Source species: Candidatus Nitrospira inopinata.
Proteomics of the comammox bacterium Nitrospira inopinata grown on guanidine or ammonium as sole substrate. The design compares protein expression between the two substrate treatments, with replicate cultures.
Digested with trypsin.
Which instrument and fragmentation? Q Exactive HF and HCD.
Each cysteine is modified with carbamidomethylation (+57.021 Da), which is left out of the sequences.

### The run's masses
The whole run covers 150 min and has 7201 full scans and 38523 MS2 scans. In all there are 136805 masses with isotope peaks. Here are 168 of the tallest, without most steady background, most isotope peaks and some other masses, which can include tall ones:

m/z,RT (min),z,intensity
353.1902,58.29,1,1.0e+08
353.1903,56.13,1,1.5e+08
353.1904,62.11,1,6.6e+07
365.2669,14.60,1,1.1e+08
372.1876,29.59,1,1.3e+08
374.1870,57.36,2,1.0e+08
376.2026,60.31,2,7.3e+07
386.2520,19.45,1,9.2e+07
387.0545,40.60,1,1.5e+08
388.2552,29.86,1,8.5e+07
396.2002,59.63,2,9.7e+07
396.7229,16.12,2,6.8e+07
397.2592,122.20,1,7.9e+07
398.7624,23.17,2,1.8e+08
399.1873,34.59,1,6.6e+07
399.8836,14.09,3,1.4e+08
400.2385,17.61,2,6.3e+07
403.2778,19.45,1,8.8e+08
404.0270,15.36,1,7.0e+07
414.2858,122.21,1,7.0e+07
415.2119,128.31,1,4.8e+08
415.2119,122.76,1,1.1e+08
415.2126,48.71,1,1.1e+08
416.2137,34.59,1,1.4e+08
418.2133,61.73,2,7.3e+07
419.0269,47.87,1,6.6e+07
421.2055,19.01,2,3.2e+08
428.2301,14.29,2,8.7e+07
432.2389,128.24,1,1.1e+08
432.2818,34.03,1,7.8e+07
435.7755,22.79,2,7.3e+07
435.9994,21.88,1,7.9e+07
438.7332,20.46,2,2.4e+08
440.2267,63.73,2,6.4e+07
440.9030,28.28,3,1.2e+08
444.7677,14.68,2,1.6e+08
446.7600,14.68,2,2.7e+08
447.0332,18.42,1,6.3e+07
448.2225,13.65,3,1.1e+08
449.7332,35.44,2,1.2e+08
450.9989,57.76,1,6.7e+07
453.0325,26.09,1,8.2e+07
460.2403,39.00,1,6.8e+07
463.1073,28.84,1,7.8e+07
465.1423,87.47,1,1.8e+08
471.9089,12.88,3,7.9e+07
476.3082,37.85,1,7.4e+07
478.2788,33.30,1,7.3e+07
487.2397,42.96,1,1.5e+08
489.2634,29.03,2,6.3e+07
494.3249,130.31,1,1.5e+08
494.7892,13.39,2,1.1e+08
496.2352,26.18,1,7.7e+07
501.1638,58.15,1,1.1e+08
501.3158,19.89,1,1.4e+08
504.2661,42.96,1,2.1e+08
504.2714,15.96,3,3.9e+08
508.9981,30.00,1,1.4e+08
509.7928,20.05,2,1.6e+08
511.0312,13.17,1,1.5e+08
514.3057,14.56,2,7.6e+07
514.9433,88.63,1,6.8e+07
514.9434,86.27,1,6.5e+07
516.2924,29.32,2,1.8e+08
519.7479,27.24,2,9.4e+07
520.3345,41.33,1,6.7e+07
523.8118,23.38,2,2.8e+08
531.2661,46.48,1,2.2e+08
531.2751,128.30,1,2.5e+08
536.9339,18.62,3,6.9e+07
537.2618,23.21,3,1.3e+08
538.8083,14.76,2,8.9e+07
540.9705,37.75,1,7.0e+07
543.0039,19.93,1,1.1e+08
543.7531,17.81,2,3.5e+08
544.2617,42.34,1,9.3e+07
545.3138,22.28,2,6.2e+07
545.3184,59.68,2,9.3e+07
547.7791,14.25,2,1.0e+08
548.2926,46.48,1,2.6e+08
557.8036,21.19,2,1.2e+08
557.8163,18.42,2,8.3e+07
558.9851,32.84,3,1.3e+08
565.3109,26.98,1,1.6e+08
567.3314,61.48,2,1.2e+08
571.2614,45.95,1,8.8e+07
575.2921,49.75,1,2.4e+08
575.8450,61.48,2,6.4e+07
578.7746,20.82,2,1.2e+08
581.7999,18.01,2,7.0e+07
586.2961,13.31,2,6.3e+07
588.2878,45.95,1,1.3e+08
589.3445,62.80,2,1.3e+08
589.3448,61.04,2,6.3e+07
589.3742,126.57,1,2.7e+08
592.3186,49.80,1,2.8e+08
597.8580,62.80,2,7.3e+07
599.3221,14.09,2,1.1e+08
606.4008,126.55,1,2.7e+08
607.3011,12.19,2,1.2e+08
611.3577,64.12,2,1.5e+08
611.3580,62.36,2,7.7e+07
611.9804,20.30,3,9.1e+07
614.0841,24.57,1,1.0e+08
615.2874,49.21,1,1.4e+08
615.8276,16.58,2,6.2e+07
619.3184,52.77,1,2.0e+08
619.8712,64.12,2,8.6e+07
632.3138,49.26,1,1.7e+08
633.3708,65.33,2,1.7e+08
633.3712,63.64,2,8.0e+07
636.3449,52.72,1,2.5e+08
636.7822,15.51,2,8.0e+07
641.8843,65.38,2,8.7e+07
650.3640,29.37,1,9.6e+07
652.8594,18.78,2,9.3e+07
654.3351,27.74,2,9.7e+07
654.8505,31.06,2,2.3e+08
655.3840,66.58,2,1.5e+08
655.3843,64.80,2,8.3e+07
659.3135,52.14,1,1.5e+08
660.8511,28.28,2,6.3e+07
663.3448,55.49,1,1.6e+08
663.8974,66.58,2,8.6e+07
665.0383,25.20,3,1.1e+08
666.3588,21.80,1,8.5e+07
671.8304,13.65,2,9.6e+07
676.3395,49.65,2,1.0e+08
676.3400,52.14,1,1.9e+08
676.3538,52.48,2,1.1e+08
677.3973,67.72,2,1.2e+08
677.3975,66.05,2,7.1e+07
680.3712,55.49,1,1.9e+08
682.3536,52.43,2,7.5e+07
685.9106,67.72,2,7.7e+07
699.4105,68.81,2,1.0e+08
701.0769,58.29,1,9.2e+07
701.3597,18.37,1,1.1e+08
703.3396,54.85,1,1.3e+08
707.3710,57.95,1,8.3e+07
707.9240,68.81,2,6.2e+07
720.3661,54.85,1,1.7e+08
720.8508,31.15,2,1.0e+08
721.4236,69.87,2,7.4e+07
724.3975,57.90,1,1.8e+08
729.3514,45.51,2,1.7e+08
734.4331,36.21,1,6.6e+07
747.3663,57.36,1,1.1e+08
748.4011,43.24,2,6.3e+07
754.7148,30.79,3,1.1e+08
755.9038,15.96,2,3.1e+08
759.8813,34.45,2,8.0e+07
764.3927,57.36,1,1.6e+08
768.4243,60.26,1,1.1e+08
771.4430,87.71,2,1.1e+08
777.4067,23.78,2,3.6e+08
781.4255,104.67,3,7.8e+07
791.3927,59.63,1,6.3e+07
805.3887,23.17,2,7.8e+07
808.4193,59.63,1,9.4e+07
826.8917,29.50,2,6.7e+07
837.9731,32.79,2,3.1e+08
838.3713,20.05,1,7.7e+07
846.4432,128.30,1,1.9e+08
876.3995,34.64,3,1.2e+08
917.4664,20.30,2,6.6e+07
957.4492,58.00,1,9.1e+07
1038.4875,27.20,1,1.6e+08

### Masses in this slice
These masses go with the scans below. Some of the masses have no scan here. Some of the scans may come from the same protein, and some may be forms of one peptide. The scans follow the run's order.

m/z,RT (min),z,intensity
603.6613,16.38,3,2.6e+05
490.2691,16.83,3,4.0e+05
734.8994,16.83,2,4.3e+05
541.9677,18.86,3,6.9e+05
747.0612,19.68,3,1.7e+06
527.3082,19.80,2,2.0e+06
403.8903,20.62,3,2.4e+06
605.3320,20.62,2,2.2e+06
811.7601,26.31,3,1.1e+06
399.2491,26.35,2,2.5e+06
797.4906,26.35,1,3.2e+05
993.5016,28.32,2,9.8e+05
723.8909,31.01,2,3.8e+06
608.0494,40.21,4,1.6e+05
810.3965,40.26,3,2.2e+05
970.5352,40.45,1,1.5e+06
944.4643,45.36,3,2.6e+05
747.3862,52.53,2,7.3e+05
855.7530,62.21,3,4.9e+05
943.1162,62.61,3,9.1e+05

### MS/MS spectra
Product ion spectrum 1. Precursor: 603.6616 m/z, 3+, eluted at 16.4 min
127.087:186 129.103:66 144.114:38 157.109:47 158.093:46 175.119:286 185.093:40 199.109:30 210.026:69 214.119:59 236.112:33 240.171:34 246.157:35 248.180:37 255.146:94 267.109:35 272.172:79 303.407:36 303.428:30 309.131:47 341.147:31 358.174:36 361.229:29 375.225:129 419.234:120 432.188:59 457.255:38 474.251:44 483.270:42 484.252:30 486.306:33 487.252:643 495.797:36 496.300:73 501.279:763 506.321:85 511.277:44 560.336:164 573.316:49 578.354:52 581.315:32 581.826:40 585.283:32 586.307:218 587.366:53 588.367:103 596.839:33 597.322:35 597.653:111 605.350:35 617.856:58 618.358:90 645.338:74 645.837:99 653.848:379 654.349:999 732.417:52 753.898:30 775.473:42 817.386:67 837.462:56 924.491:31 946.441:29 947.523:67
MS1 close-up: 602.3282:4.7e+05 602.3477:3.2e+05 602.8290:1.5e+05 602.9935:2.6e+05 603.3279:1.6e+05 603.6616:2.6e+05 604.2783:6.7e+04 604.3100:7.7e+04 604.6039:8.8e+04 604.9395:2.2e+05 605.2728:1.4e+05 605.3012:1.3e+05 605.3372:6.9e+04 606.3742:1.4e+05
Best candidate: RRPIPELQSNDPTQR at M+2 0.90
Source protein: DNA polymerase I (polA, A0A0S4KY80, Candidatus Nitrospira)
Explained peaks:
- 175.119: y(1)
- 501.279: y(4)
- 817.386: y(7)
- 157.109: b(2)^2
- 375.225: b(6)^2
- 495.797: b(8)^2
- 653.848: b(11)^2
- 158.093: y(1)-NH3
- 483.270: y(4)-H2O
- 484.252: y(4)-NH3
- 585.283: y(10)-H2O^2
- 506.321: b(4)-NH3
- 732.417: b(6)-NH3
- 645.338: b(11)-NH3^2
- 597.322: precursor-NH3^3
- 496.300: b(8)^2+i
- 597.653: precursor-NH3^3+i
- 645.837: b(11)-NH3^2+i
- 654.349: b(11)^2+i

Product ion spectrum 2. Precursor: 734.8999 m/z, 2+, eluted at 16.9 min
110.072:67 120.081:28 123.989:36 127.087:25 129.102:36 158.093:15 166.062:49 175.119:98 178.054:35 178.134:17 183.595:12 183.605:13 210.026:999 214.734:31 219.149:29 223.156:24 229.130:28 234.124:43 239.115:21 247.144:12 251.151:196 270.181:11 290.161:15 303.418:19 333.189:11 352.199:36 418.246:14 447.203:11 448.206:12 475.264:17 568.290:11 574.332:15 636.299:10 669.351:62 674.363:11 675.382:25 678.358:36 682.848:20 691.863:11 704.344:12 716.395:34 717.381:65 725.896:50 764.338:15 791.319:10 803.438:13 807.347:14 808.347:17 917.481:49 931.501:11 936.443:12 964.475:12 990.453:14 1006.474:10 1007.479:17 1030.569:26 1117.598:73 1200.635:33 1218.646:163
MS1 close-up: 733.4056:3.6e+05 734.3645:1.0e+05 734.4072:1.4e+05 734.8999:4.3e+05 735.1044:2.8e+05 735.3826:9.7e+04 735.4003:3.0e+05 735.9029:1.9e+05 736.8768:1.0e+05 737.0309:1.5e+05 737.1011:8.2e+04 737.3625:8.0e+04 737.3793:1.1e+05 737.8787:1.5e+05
Best candidate: LHTSLNQTVAATGR 0.99
Source protein: DNA polymerase I (polA, A0A0S4KY80, Candidatus Nitrospira)
Explained peaks:
- 175.119: y(1)
- 333.189: y(3)
- 475.264: y(5)
- 574.332: y(6)
- 675.382: y(7)
- 803.438: y(8)
- 917.481: y(9)
- 1030.569: y(10)
- 1117.598: y(11)
- 1218.646: y(12)
- 678.358: y(13)^2
- 251.151: b(2)
- 352.199: b(3)
- 158.093: y(1)-NH3
- 1200.635: y(12)-H2O
- 669.351: y(13)-H2O^2
- 223.156: a(2)
- 725.896: precursor-H2O^2
- 110.072: imm H

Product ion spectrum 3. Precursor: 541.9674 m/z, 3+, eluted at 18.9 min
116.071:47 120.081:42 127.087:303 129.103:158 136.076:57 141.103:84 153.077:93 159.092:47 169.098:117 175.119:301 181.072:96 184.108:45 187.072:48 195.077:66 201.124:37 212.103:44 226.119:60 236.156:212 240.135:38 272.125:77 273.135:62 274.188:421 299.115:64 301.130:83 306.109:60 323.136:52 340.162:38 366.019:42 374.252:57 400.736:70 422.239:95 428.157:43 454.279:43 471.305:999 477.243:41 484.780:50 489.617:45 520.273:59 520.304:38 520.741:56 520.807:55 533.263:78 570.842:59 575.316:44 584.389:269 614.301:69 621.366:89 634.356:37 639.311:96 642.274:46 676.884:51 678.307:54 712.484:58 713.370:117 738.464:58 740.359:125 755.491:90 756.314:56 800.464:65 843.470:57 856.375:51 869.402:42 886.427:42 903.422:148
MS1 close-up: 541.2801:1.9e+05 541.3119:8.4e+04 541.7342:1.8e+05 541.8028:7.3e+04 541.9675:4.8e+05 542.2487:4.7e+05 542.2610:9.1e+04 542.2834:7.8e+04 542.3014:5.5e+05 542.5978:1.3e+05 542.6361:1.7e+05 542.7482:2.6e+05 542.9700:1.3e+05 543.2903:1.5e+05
Best candidate: NPQTGEEIK[Carbamyl]IPAKR 0.80 or something else 0.20
Source protein: Viral histone-like protein (hup, A0A0S4KRD7, Candidatus Nitrospira), if the peptide is right
Explained peaks:
- 175.119: y(1)
- 374.252: y(3)
- 471.305: y(4)
- 236.156: y(4)^2
- 584.389: y(5)
- 755.491: y(6)
- 212.103: b(2)
- 340.162: b(3)
- 756.314: b(7)
- 869.402: b(8)
- 454.279: y(4)-NH3
- 738.464: y(6)-NH3
- 634.356: y(11)-NH3^2
- 195.077: b(2)-NH3
- 323.136: b(3)-NH3
- 184.108: a(2)
- 642.274: internal PQTGEE

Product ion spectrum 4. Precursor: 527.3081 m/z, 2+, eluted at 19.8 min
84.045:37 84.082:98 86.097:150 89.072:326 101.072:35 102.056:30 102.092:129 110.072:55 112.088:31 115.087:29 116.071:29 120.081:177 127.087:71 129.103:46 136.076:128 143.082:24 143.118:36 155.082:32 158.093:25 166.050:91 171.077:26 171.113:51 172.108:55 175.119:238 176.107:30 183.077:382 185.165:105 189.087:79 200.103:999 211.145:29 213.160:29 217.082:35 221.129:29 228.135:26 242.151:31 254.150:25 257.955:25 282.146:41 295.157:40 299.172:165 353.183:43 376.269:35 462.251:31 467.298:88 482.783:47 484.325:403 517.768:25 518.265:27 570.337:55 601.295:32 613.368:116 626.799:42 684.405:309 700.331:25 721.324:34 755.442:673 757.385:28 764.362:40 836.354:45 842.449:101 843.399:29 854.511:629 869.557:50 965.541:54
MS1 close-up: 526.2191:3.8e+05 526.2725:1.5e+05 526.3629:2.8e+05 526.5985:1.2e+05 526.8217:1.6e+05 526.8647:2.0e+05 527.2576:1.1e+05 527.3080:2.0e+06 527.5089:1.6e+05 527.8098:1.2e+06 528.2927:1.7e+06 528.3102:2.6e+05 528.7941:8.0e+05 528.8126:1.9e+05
Best candidate: AQVAAEPLVR 0.99
Source protein: GDP-L-fucose synthase (fcl, A0A0S4KVE8, Candidatus Nitrospira)
Explained peaks:
- 175.119: y(1)
- 484.325: y(4)
- 613.368: y(5)
- 684.405: y(6)
- 755.442: y(7)
- 854.511: y(8)
- 200.103: b(2)
- 299.172: b(3)
- 158.093: y(1)-NH3
- 467.298: y(4)-NH3
- 965.541: y(9)-NH3
- 482.783: y(9)-H2O^2
- 183.077: b(2)-NH3
- 282.146: b(3)-NH3
- 353.183: b(4)-NH3
- 172.108: a(2)
- 115.087: internal AA-CO
- 143.082: internal AA
- 143.118: internal VA-CO
- 171.113: internal VA
- 185.165: internal LV-CO
- 211.145: internal PL
- 213.160: internal LV
- 228.135: internal QV
- 242.151: internal VAA
- 84.045: imm E-H2O
- 86.097: imm L/I
- 101.072: imm Q
- 102.056: imm E
- 112.088: imm R-NH3

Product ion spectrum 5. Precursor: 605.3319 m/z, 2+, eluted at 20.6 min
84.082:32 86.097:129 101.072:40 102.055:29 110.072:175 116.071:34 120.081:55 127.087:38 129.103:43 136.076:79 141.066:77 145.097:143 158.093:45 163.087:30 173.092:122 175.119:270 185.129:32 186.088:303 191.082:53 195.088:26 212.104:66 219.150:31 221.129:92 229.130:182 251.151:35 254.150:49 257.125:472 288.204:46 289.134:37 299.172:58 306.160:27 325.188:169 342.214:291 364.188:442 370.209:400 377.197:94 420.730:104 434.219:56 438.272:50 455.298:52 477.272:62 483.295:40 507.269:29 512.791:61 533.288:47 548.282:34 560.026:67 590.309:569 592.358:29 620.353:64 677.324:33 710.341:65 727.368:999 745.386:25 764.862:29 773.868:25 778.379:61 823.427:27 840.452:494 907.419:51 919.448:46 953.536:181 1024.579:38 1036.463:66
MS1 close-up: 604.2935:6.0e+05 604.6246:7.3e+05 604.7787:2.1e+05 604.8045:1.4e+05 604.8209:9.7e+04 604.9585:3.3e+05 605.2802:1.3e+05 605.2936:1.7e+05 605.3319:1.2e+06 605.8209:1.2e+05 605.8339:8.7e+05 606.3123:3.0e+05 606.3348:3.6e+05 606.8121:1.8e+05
Best candidate: GGAALIHGVQMR 0.99
Source protein: 4-carboxymuconolactone decarboxylase (NITINOP_1443, A0A0S4KXQ1, Candidatus Nitrospira)
Explained peaks:
- 175.119: y(1)
- 306.160: y(2)
- 434.219: y(3)
- 533.288: y(4)
- 590.309: y(5)
- 727.368: y(6)
- 364.188: y(6)^2
- 840.452: y(7)
- 420.730: y(7)^2
- 953.536: y(8)
- 477.272: y(8)^2
- 1024.579: y(9)
- 512.791: y(9)^2
- 186.088: b(3)
- 257.125: b(4)
- 370.209: b(5)
- 483.295: b(6)
- 620.353: b(7)
- 289.134: y(2)-NH3
- 710.341: y(6)-NH3
- 823.427: y(7)-NH3
- 158.093: a(3)
- 229.130: a(4)
- 342.214: a(5)
- 455.298: a(6)
- 592.358: a(7)
- 185.129: internal AL
- 195.088: internal HG
- 251.151: internal IH
- 86.097: imm L/I
- 101.072: imm Q
- 110.072: imm H

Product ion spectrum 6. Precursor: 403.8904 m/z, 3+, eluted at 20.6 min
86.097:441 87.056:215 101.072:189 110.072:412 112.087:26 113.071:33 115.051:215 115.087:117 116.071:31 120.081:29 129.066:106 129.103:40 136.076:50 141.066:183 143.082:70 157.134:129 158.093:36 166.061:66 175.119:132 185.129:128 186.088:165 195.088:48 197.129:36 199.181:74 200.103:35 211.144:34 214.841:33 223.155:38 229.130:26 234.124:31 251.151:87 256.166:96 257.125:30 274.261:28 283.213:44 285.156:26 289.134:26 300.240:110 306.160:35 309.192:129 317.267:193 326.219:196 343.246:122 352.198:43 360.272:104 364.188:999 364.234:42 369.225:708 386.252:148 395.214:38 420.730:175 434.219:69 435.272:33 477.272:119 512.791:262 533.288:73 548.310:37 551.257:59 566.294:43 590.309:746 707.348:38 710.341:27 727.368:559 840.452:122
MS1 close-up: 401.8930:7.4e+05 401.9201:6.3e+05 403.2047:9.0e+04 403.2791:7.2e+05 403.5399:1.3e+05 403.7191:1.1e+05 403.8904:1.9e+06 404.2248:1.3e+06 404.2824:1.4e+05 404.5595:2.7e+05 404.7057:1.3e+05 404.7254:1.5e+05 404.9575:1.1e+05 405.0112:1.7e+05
Same neutral mass as scan 5, in a different charge state and at about the same time. The peaks in common include that scan's y(4), y(5), y(6), y(6)^2, y(7), y(7)^2, y(8)^2 and y(9)^2.
Best candidate: GGAALIHGVQMR 0.99
Source protein: 4-carboxymuconolactone decarboxylase (NITINOP_1443, A0A0S4KXQ1, Candidatus Nitrospira)
Explained peaks:
- 175.119: y(1)
- 306.160: y(2)
- 434.219: y(3)
- 533.288: y(4)
- 590.309: y(5)
- 727.368: y(6)
- 364.188: y(6)^2
- 840.452: y(7)
- 420.730: y(7)^2
- 477.272: y(8)^2
- 512.791: y(9)^2
- 548.310: y(10)^2
- 115.051: b(2)
- 186.088: b(3)
- 257.125: b(4)
- 289.134: y(2)-NH3
- 710.341: y(6)-NH3
- 352.198: b(5)-H2O
- 87.056: a(2)
- 158.093: a(3)
- 229.130: a(4)
- 115.087: internal AA-CO
- 129.066: internal GA
- 143.082: internal AA
- 157.134: internal AL-CO
- 185.129: internal AL
- 195.088: internal HG
- 200.103: internal GAA
- 223.155: internal IH-CO
- 251.151: internal IH
- 256.166: internal AAL
- 285.156: internal GVQ
- 364.234: internal LIH
- 435.272: internal ALIH
- 86.097: imm L/I
- 101.072: imm Q
- 110.072: imm H
- 112.087: imm R-NH3

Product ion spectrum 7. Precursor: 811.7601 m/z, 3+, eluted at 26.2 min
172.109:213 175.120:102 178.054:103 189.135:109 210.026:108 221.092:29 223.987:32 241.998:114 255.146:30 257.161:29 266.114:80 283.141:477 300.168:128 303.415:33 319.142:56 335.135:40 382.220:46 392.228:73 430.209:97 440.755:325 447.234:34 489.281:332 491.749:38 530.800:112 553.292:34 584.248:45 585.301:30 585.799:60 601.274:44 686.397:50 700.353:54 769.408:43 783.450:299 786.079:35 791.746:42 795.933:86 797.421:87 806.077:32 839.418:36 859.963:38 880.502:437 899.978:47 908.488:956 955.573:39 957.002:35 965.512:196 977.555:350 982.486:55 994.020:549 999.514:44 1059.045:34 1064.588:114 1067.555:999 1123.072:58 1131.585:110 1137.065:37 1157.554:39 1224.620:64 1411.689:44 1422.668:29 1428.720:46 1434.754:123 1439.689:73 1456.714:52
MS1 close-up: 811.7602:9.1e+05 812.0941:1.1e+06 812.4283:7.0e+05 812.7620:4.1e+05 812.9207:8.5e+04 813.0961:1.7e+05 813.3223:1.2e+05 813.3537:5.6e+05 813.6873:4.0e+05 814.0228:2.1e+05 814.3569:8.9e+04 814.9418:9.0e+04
Best candidate: K[Carbamyl]QFGNPQRPLCSPPPGQGAVVR 0.65 or [Carbamyl]-KQFGNPQRPLCSPPPGQGAVVR 0.25
Source protein: Caspase family p20 domain-containing protein (NITINOP_1601, A0A0S4KTG4, Candidatus Nitrospira)
Explained peaks for the first candidate:
- 175.120: y(1)
- 686.397: y(7)
- 783.450: y(8)
- 392.228: y(8)^2
- 880.502: y(9)
- 440.755: y(9)^2
- 977.555: y(10)
- 489.281: y(10)^2
- 1064.588: y(11)
- 1224.620: y(12)
- 1434.754: y(14)
- 795.933: y(15)^2
- 859.963: y(16)^2
- 908.488: y(17)^2
- 965.512: y(18)^2
- 994.020: y(19)^2
- 1067.555: y(20)^2
- 1131.585: y(21)^2
- 300.168: b(2)
- 447.234: b(3)
- 999.514: b(8)
- 1456.714: b(12)
- 257.161: y(2)-NH3
- 899.978: y(17)-NH3^2
- 957.002: y(18)-NH3^2
- 1059.045: y(20)-NH3^2
- 1123.072: y(21)-NH3^2
- 283.141: b(2)-NH3
- 430.209: b(3)-NH3
- 601.274: b(5)-NH3
- 982.486: b(8)-NH3
- 491.749: b(8)-NH3^2
- 1439.689: b(12)-NH3
- 1428.720: a(12)
- 806.077: precursor-NH3^3
- 319.142: internal FGN
- 382.220: internal PQR

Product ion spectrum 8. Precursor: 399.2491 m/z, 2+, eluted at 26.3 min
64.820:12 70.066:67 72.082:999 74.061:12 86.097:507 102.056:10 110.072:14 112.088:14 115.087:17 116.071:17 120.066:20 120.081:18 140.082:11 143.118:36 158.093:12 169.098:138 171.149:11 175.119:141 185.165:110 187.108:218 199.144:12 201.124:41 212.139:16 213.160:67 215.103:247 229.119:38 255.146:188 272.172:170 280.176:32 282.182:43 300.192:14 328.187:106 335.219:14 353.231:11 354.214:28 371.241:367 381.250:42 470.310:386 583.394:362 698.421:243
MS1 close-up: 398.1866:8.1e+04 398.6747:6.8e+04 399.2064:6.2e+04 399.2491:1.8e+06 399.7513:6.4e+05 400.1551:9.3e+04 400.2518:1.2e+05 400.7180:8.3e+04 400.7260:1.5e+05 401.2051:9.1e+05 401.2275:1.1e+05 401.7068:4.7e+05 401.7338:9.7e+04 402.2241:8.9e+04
Best candidate: VDLVVPR 0.99
Source protein: Caspase family p20 domain-containing protein (NITINOP_1601, A0A0S4KTG4, Candidatus Nitrospira)
Explained peaks:
- 175.119: y(1)
- 272.172: y(2)
- 371.241: y(3)
- 470.310: y(4)
- 583.394: y(5)
- 698.421: y(6)
- 215.103: b(2)
- 328.187: b(3)
- 158.093: y(1)-NH3
- 255.146: y(2)-NH3
- 353.231: y(3)-H2O
- 354.214: y(3)-NH3
- 187.108: a(2)
- 300.192: a(3)
- 171.149: internal VV-CO
- 185.165: internal LV-CO
- 199.144: internal VV
- 201.124: internal DL-CO
- 213.160: internal LV
- 229.119: internal DL
- 70.066: imm P
- 72.082: imm V
- 86.097: imm L/I
- 112.088: imm R-NH3

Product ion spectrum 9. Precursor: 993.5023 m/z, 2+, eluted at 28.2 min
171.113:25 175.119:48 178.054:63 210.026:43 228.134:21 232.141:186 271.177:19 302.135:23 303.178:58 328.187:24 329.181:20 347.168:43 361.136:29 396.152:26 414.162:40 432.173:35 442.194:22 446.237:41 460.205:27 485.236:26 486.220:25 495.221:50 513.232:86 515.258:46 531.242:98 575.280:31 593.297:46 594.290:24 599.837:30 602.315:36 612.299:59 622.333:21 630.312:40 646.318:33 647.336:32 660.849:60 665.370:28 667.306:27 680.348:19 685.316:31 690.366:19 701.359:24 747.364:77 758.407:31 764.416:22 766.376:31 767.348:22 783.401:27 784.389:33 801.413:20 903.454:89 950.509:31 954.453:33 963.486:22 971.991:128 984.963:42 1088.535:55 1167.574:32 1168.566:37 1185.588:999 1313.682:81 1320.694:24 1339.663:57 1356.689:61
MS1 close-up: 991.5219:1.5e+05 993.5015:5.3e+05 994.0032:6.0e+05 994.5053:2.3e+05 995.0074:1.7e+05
Best candidate: VAGTSDVKPGQGVTAE[Carboxy]VNGR 0.30 or something else 0.70
Source protein: Dioxygenase, ferredoxin subunit (NITINOP_2242, A0A0S4KVM3, Candidatus Nitrospira), if the peptide is right
Explained peaks:
- 175.119: y(1)
- 232.141: y(2)
- 1356.689: y(13)
- 171.113: b(2)
- 228.134: b(3)
- 329.181: b(4)
- 531.242: b(6)
- 630.312: b(7)
- 758.407: b(8)
- 1339.663: y(13)-NH3
- 513.232: b(6)-H2O
- 612.299: b(7)-H2O
- 602.315: a(7)
- 302.135: internal SDV
- 361.136: internal GTSD

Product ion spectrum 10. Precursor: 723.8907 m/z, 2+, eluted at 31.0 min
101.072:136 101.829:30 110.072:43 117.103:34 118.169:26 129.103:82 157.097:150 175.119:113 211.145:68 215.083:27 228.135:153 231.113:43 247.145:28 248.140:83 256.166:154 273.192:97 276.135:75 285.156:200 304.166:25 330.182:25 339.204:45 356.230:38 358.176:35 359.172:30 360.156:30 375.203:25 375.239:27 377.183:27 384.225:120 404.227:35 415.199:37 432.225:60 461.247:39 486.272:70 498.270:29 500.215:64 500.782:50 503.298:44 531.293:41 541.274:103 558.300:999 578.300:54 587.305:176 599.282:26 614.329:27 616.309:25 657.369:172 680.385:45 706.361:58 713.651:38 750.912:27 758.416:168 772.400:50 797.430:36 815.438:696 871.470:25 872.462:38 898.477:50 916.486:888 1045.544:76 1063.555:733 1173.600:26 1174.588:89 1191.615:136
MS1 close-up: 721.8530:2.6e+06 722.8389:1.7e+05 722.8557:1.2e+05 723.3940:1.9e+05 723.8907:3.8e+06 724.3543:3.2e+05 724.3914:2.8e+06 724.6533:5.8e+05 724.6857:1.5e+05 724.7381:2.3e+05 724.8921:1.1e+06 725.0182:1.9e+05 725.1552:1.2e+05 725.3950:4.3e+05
Best candidate: VGVQFTGTVPGGATR 0.99
Source protein: Uncharacterized protein (NITINOP_1487, A0A0S4KTJ8, Candidatus Nitrospira)
Explained peaks:
- 175.119: y(1)
- 404.227: y(4)
- 461.247: y(5)
- 558.300: y(6)
- 657.369: y(7)
- 758.416: y(8)
- 815.438: y(9)
- 916.486: y(10)
- 1063.555: y(11)
- 1191.615: y(12)
- 157.097: b(2)
- 256.166: b(3)
- 384.225: b(4)
- 531.293: b(5)
- 541.274: y(6)-NH3
- 797.430: y(9)-H2O
- 898.477: y(10)-H2O
- 1045.544: y(11)-H2O
- 1173.600: y(12)-H2O
- 1174.588: y(12)-NH3
- 587.305: y(12)-H2O^2
- 614.329: b(6)-H2O
- 772.400: b(8)-H2O
- 871.470: b(9)-H2O
- 129.103: a(2)
- 356.230: a(4)
- 503.298: a(5)
- 228.135: internal VQ
- 248.140: internal QF-CO
- 276.135: internal QF
- 285.156: internal GVQ
- 359.172: internal QFT-H2O
- 375.203: internal VQF
- 377.183: internal QFT
- 432.225: internal GVQF
- 101.072: imm Q

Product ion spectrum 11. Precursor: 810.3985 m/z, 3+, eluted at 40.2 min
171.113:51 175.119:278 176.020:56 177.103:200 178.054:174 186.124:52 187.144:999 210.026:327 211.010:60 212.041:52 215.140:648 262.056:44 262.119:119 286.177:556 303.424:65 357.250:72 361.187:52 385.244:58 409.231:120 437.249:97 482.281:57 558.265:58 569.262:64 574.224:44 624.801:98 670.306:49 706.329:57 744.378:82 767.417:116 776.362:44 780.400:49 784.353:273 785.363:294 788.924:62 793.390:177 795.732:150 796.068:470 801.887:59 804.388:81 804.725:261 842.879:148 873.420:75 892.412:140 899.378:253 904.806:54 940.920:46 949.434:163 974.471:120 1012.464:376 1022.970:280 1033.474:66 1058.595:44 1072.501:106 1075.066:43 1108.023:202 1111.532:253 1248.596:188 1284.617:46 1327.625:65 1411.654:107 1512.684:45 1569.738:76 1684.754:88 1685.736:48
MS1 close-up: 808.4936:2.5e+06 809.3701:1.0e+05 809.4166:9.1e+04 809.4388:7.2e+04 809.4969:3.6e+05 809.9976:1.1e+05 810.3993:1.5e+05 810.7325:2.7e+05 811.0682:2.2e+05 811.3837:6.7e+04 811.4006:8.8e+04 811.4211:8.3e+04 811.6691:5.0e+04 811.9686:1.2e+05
Best candidate: TLAVFNVDGTYHVIDNTCPHR 0.99
Source protein: Dioxygenase, ferredoxin subunit (NITINOP_2242, A0A0S4KVM3, Candidatus Nitrospira)
Explained peaks:
- 175.119: y(1)
- 409.231: y(3)
- 569.262: y(4)
- 670.306: y(5)
- 784.353: y(6)
- 899.378: y(7)
- 1012.464: y(8)
- 1111.532: y(9)
- 1248.596: y(10)
- 624.801: y(10)^2
- 1411.654: y(11)
- 706.329: y(11)^2
- 1569.738: y(13)
- 785.363: y(13)^2
- 1684.754: y(14)
- 842.879: y(14)^2
- 892.412: y(15)^2
- 949.434: y(16)^2
- 1022.970: y(17)^2
- 1072.501: y(18)^2
- 1108.023: y(19)^2
- 215.140: b(2)
- 286.177: b(3)
- 385.244: b(4)
- 776.362: y(13)-H2O^2
- 940.920: y(16)-NH3^2
- 187.144: a(2)
- 357.250: a(4)
- 804.388: precursor-H2O^3
- 804.725: precursor-NH3^3
- 171.113: internal AV
- 262.119: internal FN
- 361.187: internal VFN

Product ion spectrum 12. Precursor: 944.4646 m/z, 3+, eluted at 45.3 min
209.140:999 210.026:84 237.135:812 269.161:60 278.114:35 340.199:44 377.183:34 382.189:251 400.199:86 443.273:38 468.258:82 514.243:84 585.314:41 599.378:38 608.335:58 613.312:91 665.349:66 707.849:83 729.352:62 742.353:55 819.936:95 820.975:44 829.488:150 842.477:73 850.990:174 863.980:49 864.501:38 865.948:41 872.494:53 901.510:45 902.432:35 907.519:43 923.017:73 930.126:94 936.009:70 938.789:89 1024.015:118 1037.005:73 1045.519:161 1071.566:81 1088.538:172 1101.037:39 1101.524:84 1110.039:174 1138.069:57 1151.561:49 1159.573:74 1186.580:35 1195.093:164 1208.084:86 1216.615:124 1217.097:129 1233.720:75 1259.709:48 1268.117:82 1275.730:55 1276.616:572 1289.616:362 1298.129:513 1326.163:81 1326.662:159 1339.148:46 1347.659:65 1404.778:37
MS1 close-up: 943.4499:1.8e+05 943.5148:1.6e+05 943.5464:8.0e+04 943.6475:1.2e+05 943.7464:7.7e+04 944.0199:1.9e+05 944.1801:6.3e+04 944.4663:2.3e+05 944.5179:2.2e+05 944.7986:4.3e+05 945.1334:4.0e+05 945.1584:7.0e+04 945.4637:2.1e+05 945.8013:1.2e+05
Best candidate: HVYNVEGSMNAWVESGFPVERPK[Carbamyl]R 0.40 or something else 0.60
Source protein: Rhodanese-like sulphurtransferase (NITINOP_1123, A0A0S4KWU4, Candidatus Nitrospira), if the peptide is right
Explained peaks:
- 443.273: y(3)
- 599.378: y(4)
- 608.335: y(10)^2
- 1045.519: y(18)^2
- 1110.039: y(19)^2
- 1159.573: y(20)^2
- 1298.129: y(22)^2
- 1347.659: y(23)^2
- 237.135: b(2)
- 400.199: b(3)
- 514.243: b(4)
- 613.312: b(5)
- 742.353: b(6)
- 907.519: y(7)-NH3
- 1037.005: y(18)-NH3^2
- 1101.037: y(19)-H2O^2
- 1101.524: y(19)-NH3^2
- 1208.084: y(21)-NH3^2
- 1289.616: y(22)-NH3^2
- 1339.148: y(23)-NH3^2
- 382.189: b(3)-H2O
- 209.140: a(2)
- 585.314: a(5)
- 938.789: precursor-NH3^3
- 269.161: internal PK[Carbamyl]
- 278.114: internal YN
- 377.183: internal VYN

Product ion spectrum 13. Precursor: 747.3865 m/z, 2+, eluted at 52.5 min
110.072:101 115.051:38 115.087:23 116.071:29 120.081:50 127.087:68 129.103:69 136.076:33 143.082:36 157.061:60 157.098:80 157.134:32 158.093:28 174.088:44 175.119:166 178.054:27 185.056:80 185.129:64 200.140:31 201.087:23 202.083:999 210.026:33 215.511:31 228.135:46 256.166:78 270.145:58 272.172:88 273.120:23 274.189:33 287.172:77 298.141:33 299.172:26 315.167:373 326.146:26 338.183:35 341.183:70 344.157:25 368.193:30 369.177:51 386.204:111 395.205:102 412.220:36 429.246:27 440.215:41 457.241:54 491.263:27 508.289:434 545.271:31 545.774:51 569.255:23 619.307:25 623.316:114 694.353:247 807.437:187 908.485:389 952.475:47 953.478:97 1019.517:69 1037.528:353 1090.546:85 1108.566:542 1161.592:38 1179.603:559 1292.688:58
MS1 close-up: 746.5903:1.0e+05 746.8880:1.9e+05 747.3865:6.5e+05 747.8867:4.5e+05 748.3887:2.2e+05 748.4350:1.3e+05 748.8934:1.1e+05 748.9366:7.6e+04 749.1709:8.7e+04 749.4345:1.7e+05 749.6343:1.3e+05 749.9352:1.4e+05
Best candidate: SNIAAETLADLGYR 0.99
Source protein: Rhodanese-like sulphurtransferase (NITINOP_1123, A0A0S4KWU4, Candidatus Nitrospira)
Explained peaks:
- 175.119: y(1)
- 338.183: y(2)
- 395.205: y(3)
- 508.289: y(4)
- 623.316: y(5)
- 694.353: y(6)
- 807.437: y(7)
- 908.485: y(8)
- 1037.528: y(9)
- 1108.566: y(10)
- 1179.603: y(11)
- 1292.688: y(12)
- 202.083: b(2)
- 315.167: b(3)
- 386.204: b(4)
- 457.241: b(5)
- 158.093: y(1)-NH3
- 491.263: y(4)-NH3
- 1019.517: y(9)-H2O
- 1090.546: y(10)-H2O
- 1161.592: y(11)-H2O
- 185.056: b(2)-NH3
- 298.141: b(3)-NH3
- 368.193: b(4)-H2O
- 369.177: b(4)-NH3
- 440.215: b(5)-NH3
- 569.255: b(6)-NH3
- 174.088: a(2)
- 287.172: a(3)
- 429.246: a(5)
- 115.087: internal AA-CO
- 143.082: internal AA
- 157.134: internal IA-CO
- 185.129: internal IA
- 200.140: internal NI-CO
- 201.087: internal AE
- 228.135: internal NI
- 256.166: internal IAA
- 299.172: internal NIA
- 136.076: imm Y

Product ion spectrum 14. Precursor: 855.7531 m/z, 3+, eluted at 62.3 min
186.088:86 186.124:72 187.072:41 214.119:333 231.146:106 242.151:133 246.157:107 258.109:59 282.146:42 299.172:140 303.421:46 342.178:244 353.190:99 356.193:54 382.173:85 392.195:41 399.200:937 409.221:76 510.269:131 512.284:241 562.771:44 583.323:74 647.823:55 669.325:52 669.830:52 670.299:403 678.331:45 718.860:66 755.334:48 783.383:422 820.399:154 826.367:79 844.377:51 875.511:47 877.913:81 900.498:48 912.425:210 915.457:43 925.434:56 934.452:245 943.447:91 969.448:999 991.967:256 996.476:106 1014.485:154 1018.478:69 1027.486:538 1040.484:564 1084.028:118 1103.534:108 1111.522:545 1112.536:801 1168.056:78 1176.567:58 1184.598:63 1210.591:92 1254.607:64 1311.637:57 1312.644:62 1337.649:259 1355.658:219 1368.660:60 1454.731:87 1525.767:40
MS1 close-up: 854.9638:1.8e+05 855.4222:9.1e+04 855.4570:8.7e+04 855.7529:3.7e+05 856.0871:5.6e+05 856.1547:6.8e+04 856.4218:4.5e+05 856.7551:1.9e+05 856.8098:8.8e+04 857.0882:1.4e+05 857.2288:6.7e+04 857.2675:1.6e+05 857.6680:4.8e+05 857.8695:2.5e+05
Best candidate: [Carbamyl]-GLQGLADIDRDGTVAAGELCTYAR 0.85 or something else 0.15
Source protein: Caspase family p20 domain-containing protein (NITINOP_1601, A0A0S4KTG4, Candidatus Nitrospira)
Explained peaks:
- 246.157: y(2)
- 409.221: y(3)
- 510.269: y(4)
- 670.299: y(5)
- 783.383: y(6)
- 392.195: y(6)^2
- 912.425: y(7)
- 969.448: y(8)
- 1040.484: y(9)
- 1111.522: y(10)
- 1210.591: y(11)
- 1311.637: y(12)
- 1368.660: y(13)
- 820.399: y(15)^2
- 877.913: y(16)^2
- 934.452: y(17)^2
- 991.967: y(18)^2
- 1027.486: y(19)^2
- 1084.028: y(20)^2
- 1112.536: y(21)^2
- 1176.567: y(22)^2
- 214.119: b(2)
- 342.178: b(3)
- 399.200: b(4)
- 512.284: b(5)
- 583.323: b(6)
- 1254.607: b(12)
- 1355.658: b(13)
- 678.331: b(13)^2
- 1454.731: b(14)
- 1525.767: b(15)
- 1018.478: y(19)-H2O^2
- 1103.534: y(21)-H2O^2
- 1168.056: y(22)-NH3^2
- 382.173: b(4)-NH3
- 1337.649: b(13)-H2O
- 669.325: b(13)-H2O^2
- 718.860: b(14)-H2O^2
- 186.124: a(2)
- 186.088: internal QG
- 187.072: internal AD
- 242.151: internal LQ
- 258.109: internal AGE
- 299.172: internal LQG
- 669.830: b(13)-H2O^2+i
- 1312.644: y(12)+i

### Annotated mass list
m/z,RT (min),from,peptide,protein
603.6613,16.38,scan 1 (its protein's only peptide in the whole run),RRPIPELQSNDPTQR at M+2,polA (rests on one peptide)
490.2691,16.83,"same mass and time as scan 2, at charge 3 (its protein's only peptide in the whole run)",LHTSLNQTVAATGR,polA (rests on one peptide)
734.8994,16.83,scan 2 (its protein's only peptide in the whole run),LHTSLNQTVAATGR,polA (rests on one peptide)
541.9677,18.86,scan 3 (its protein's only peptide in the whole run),NPQTGEEIK[Carbamyl]IPAKR (uncertain),"hup, if the peptide is right (rests on one peptide)"
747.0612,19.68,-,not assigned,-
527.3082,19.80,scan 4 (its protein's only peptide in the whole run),AQVAAEPLVR,fcl (rests on one peptide)
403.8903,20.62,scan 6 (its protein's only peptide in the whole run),GGAALIHGVQMR,4-carboxymuconolactone decarboxylase (A0A0S4KXQ1) (rests on one peptide)
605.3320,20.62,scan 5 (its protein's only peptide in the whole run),GGAALIHGVQMR,4-carboxymuconolactone decarboxylase (A0A0S4KXQ1) (rests on one peptide)
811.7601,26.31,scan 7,K[Carbamyl]QFGNPQRPLCSPPPGQGAVVR (site uncertain),Caspase family p20 domain-containing protein (A0A0S4KTG4)
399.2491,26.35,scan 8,VDLVVPR,Caspase family p20 domain-containing protein (A0A0S4KTG4)
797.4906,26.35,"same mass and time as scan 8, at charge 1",VDLVVPR,Caspase family p20 domain-containing protein (A0A0S4KTG4)
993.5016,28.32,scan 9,VAGTSDVKPGQGVTAE[Carboxy]VNGR (only a guess),"Dioxygenase, ferredoxin subunit (A0A0S4KVM3), if the peptide is right"
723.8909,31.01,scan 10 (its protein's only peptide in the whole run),VGVQFTGTVPGGATR,Uncharacterized protein (A0A0S4KTJ8) (rests on one peptide)
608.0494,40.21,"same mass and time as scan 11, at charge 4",TLAVFNVDGTYHVIDNTCPHR,"Dioxygenase, ferredoxin subunit (A0A0S4KVM3)"
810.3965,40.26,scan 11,TLAVFNVDGTYHVIDNTCPHR,"Dioxygenase, ferredoxin subunit (A0A0S4KVM3)"
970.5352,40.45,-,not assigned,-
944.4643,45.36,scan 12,HVYNVEGSMNAWVESGFPVERPK[Carbamyl]R (only a guess),"Rhodanese-like sulphurtransferase (A0A0S4KWU4), if the peptide is right"
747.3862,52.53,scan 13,SNIAAETLADLGYR,Rhodanese-like sulphurtransferase (A0A0S4KWU4)
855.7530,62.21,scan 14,[Carbamyl]-GLQGLADIDRDGTVAAGELCTYAR,Caspase family p20 domain-containing protein (A0A0S4KTG4)
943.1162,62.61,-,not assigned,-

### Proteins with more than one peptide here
- Scans 1 and 2: 2 peptides of DNA polymerase I (polA, A0A0S4KY80, Candidatus Nitrospira). These scans cover residues 608-621 and 775-789 of its 885 residues.
- Scans 7, 8 and 14: 3 peptides of Caspase family p20 domain-containing protein (NITINOP_1601, A0A0S4KTG4, Candidatus Nitrospira). These scans cover residues 64-70, 530-553 and 562-583 of its 622 residues.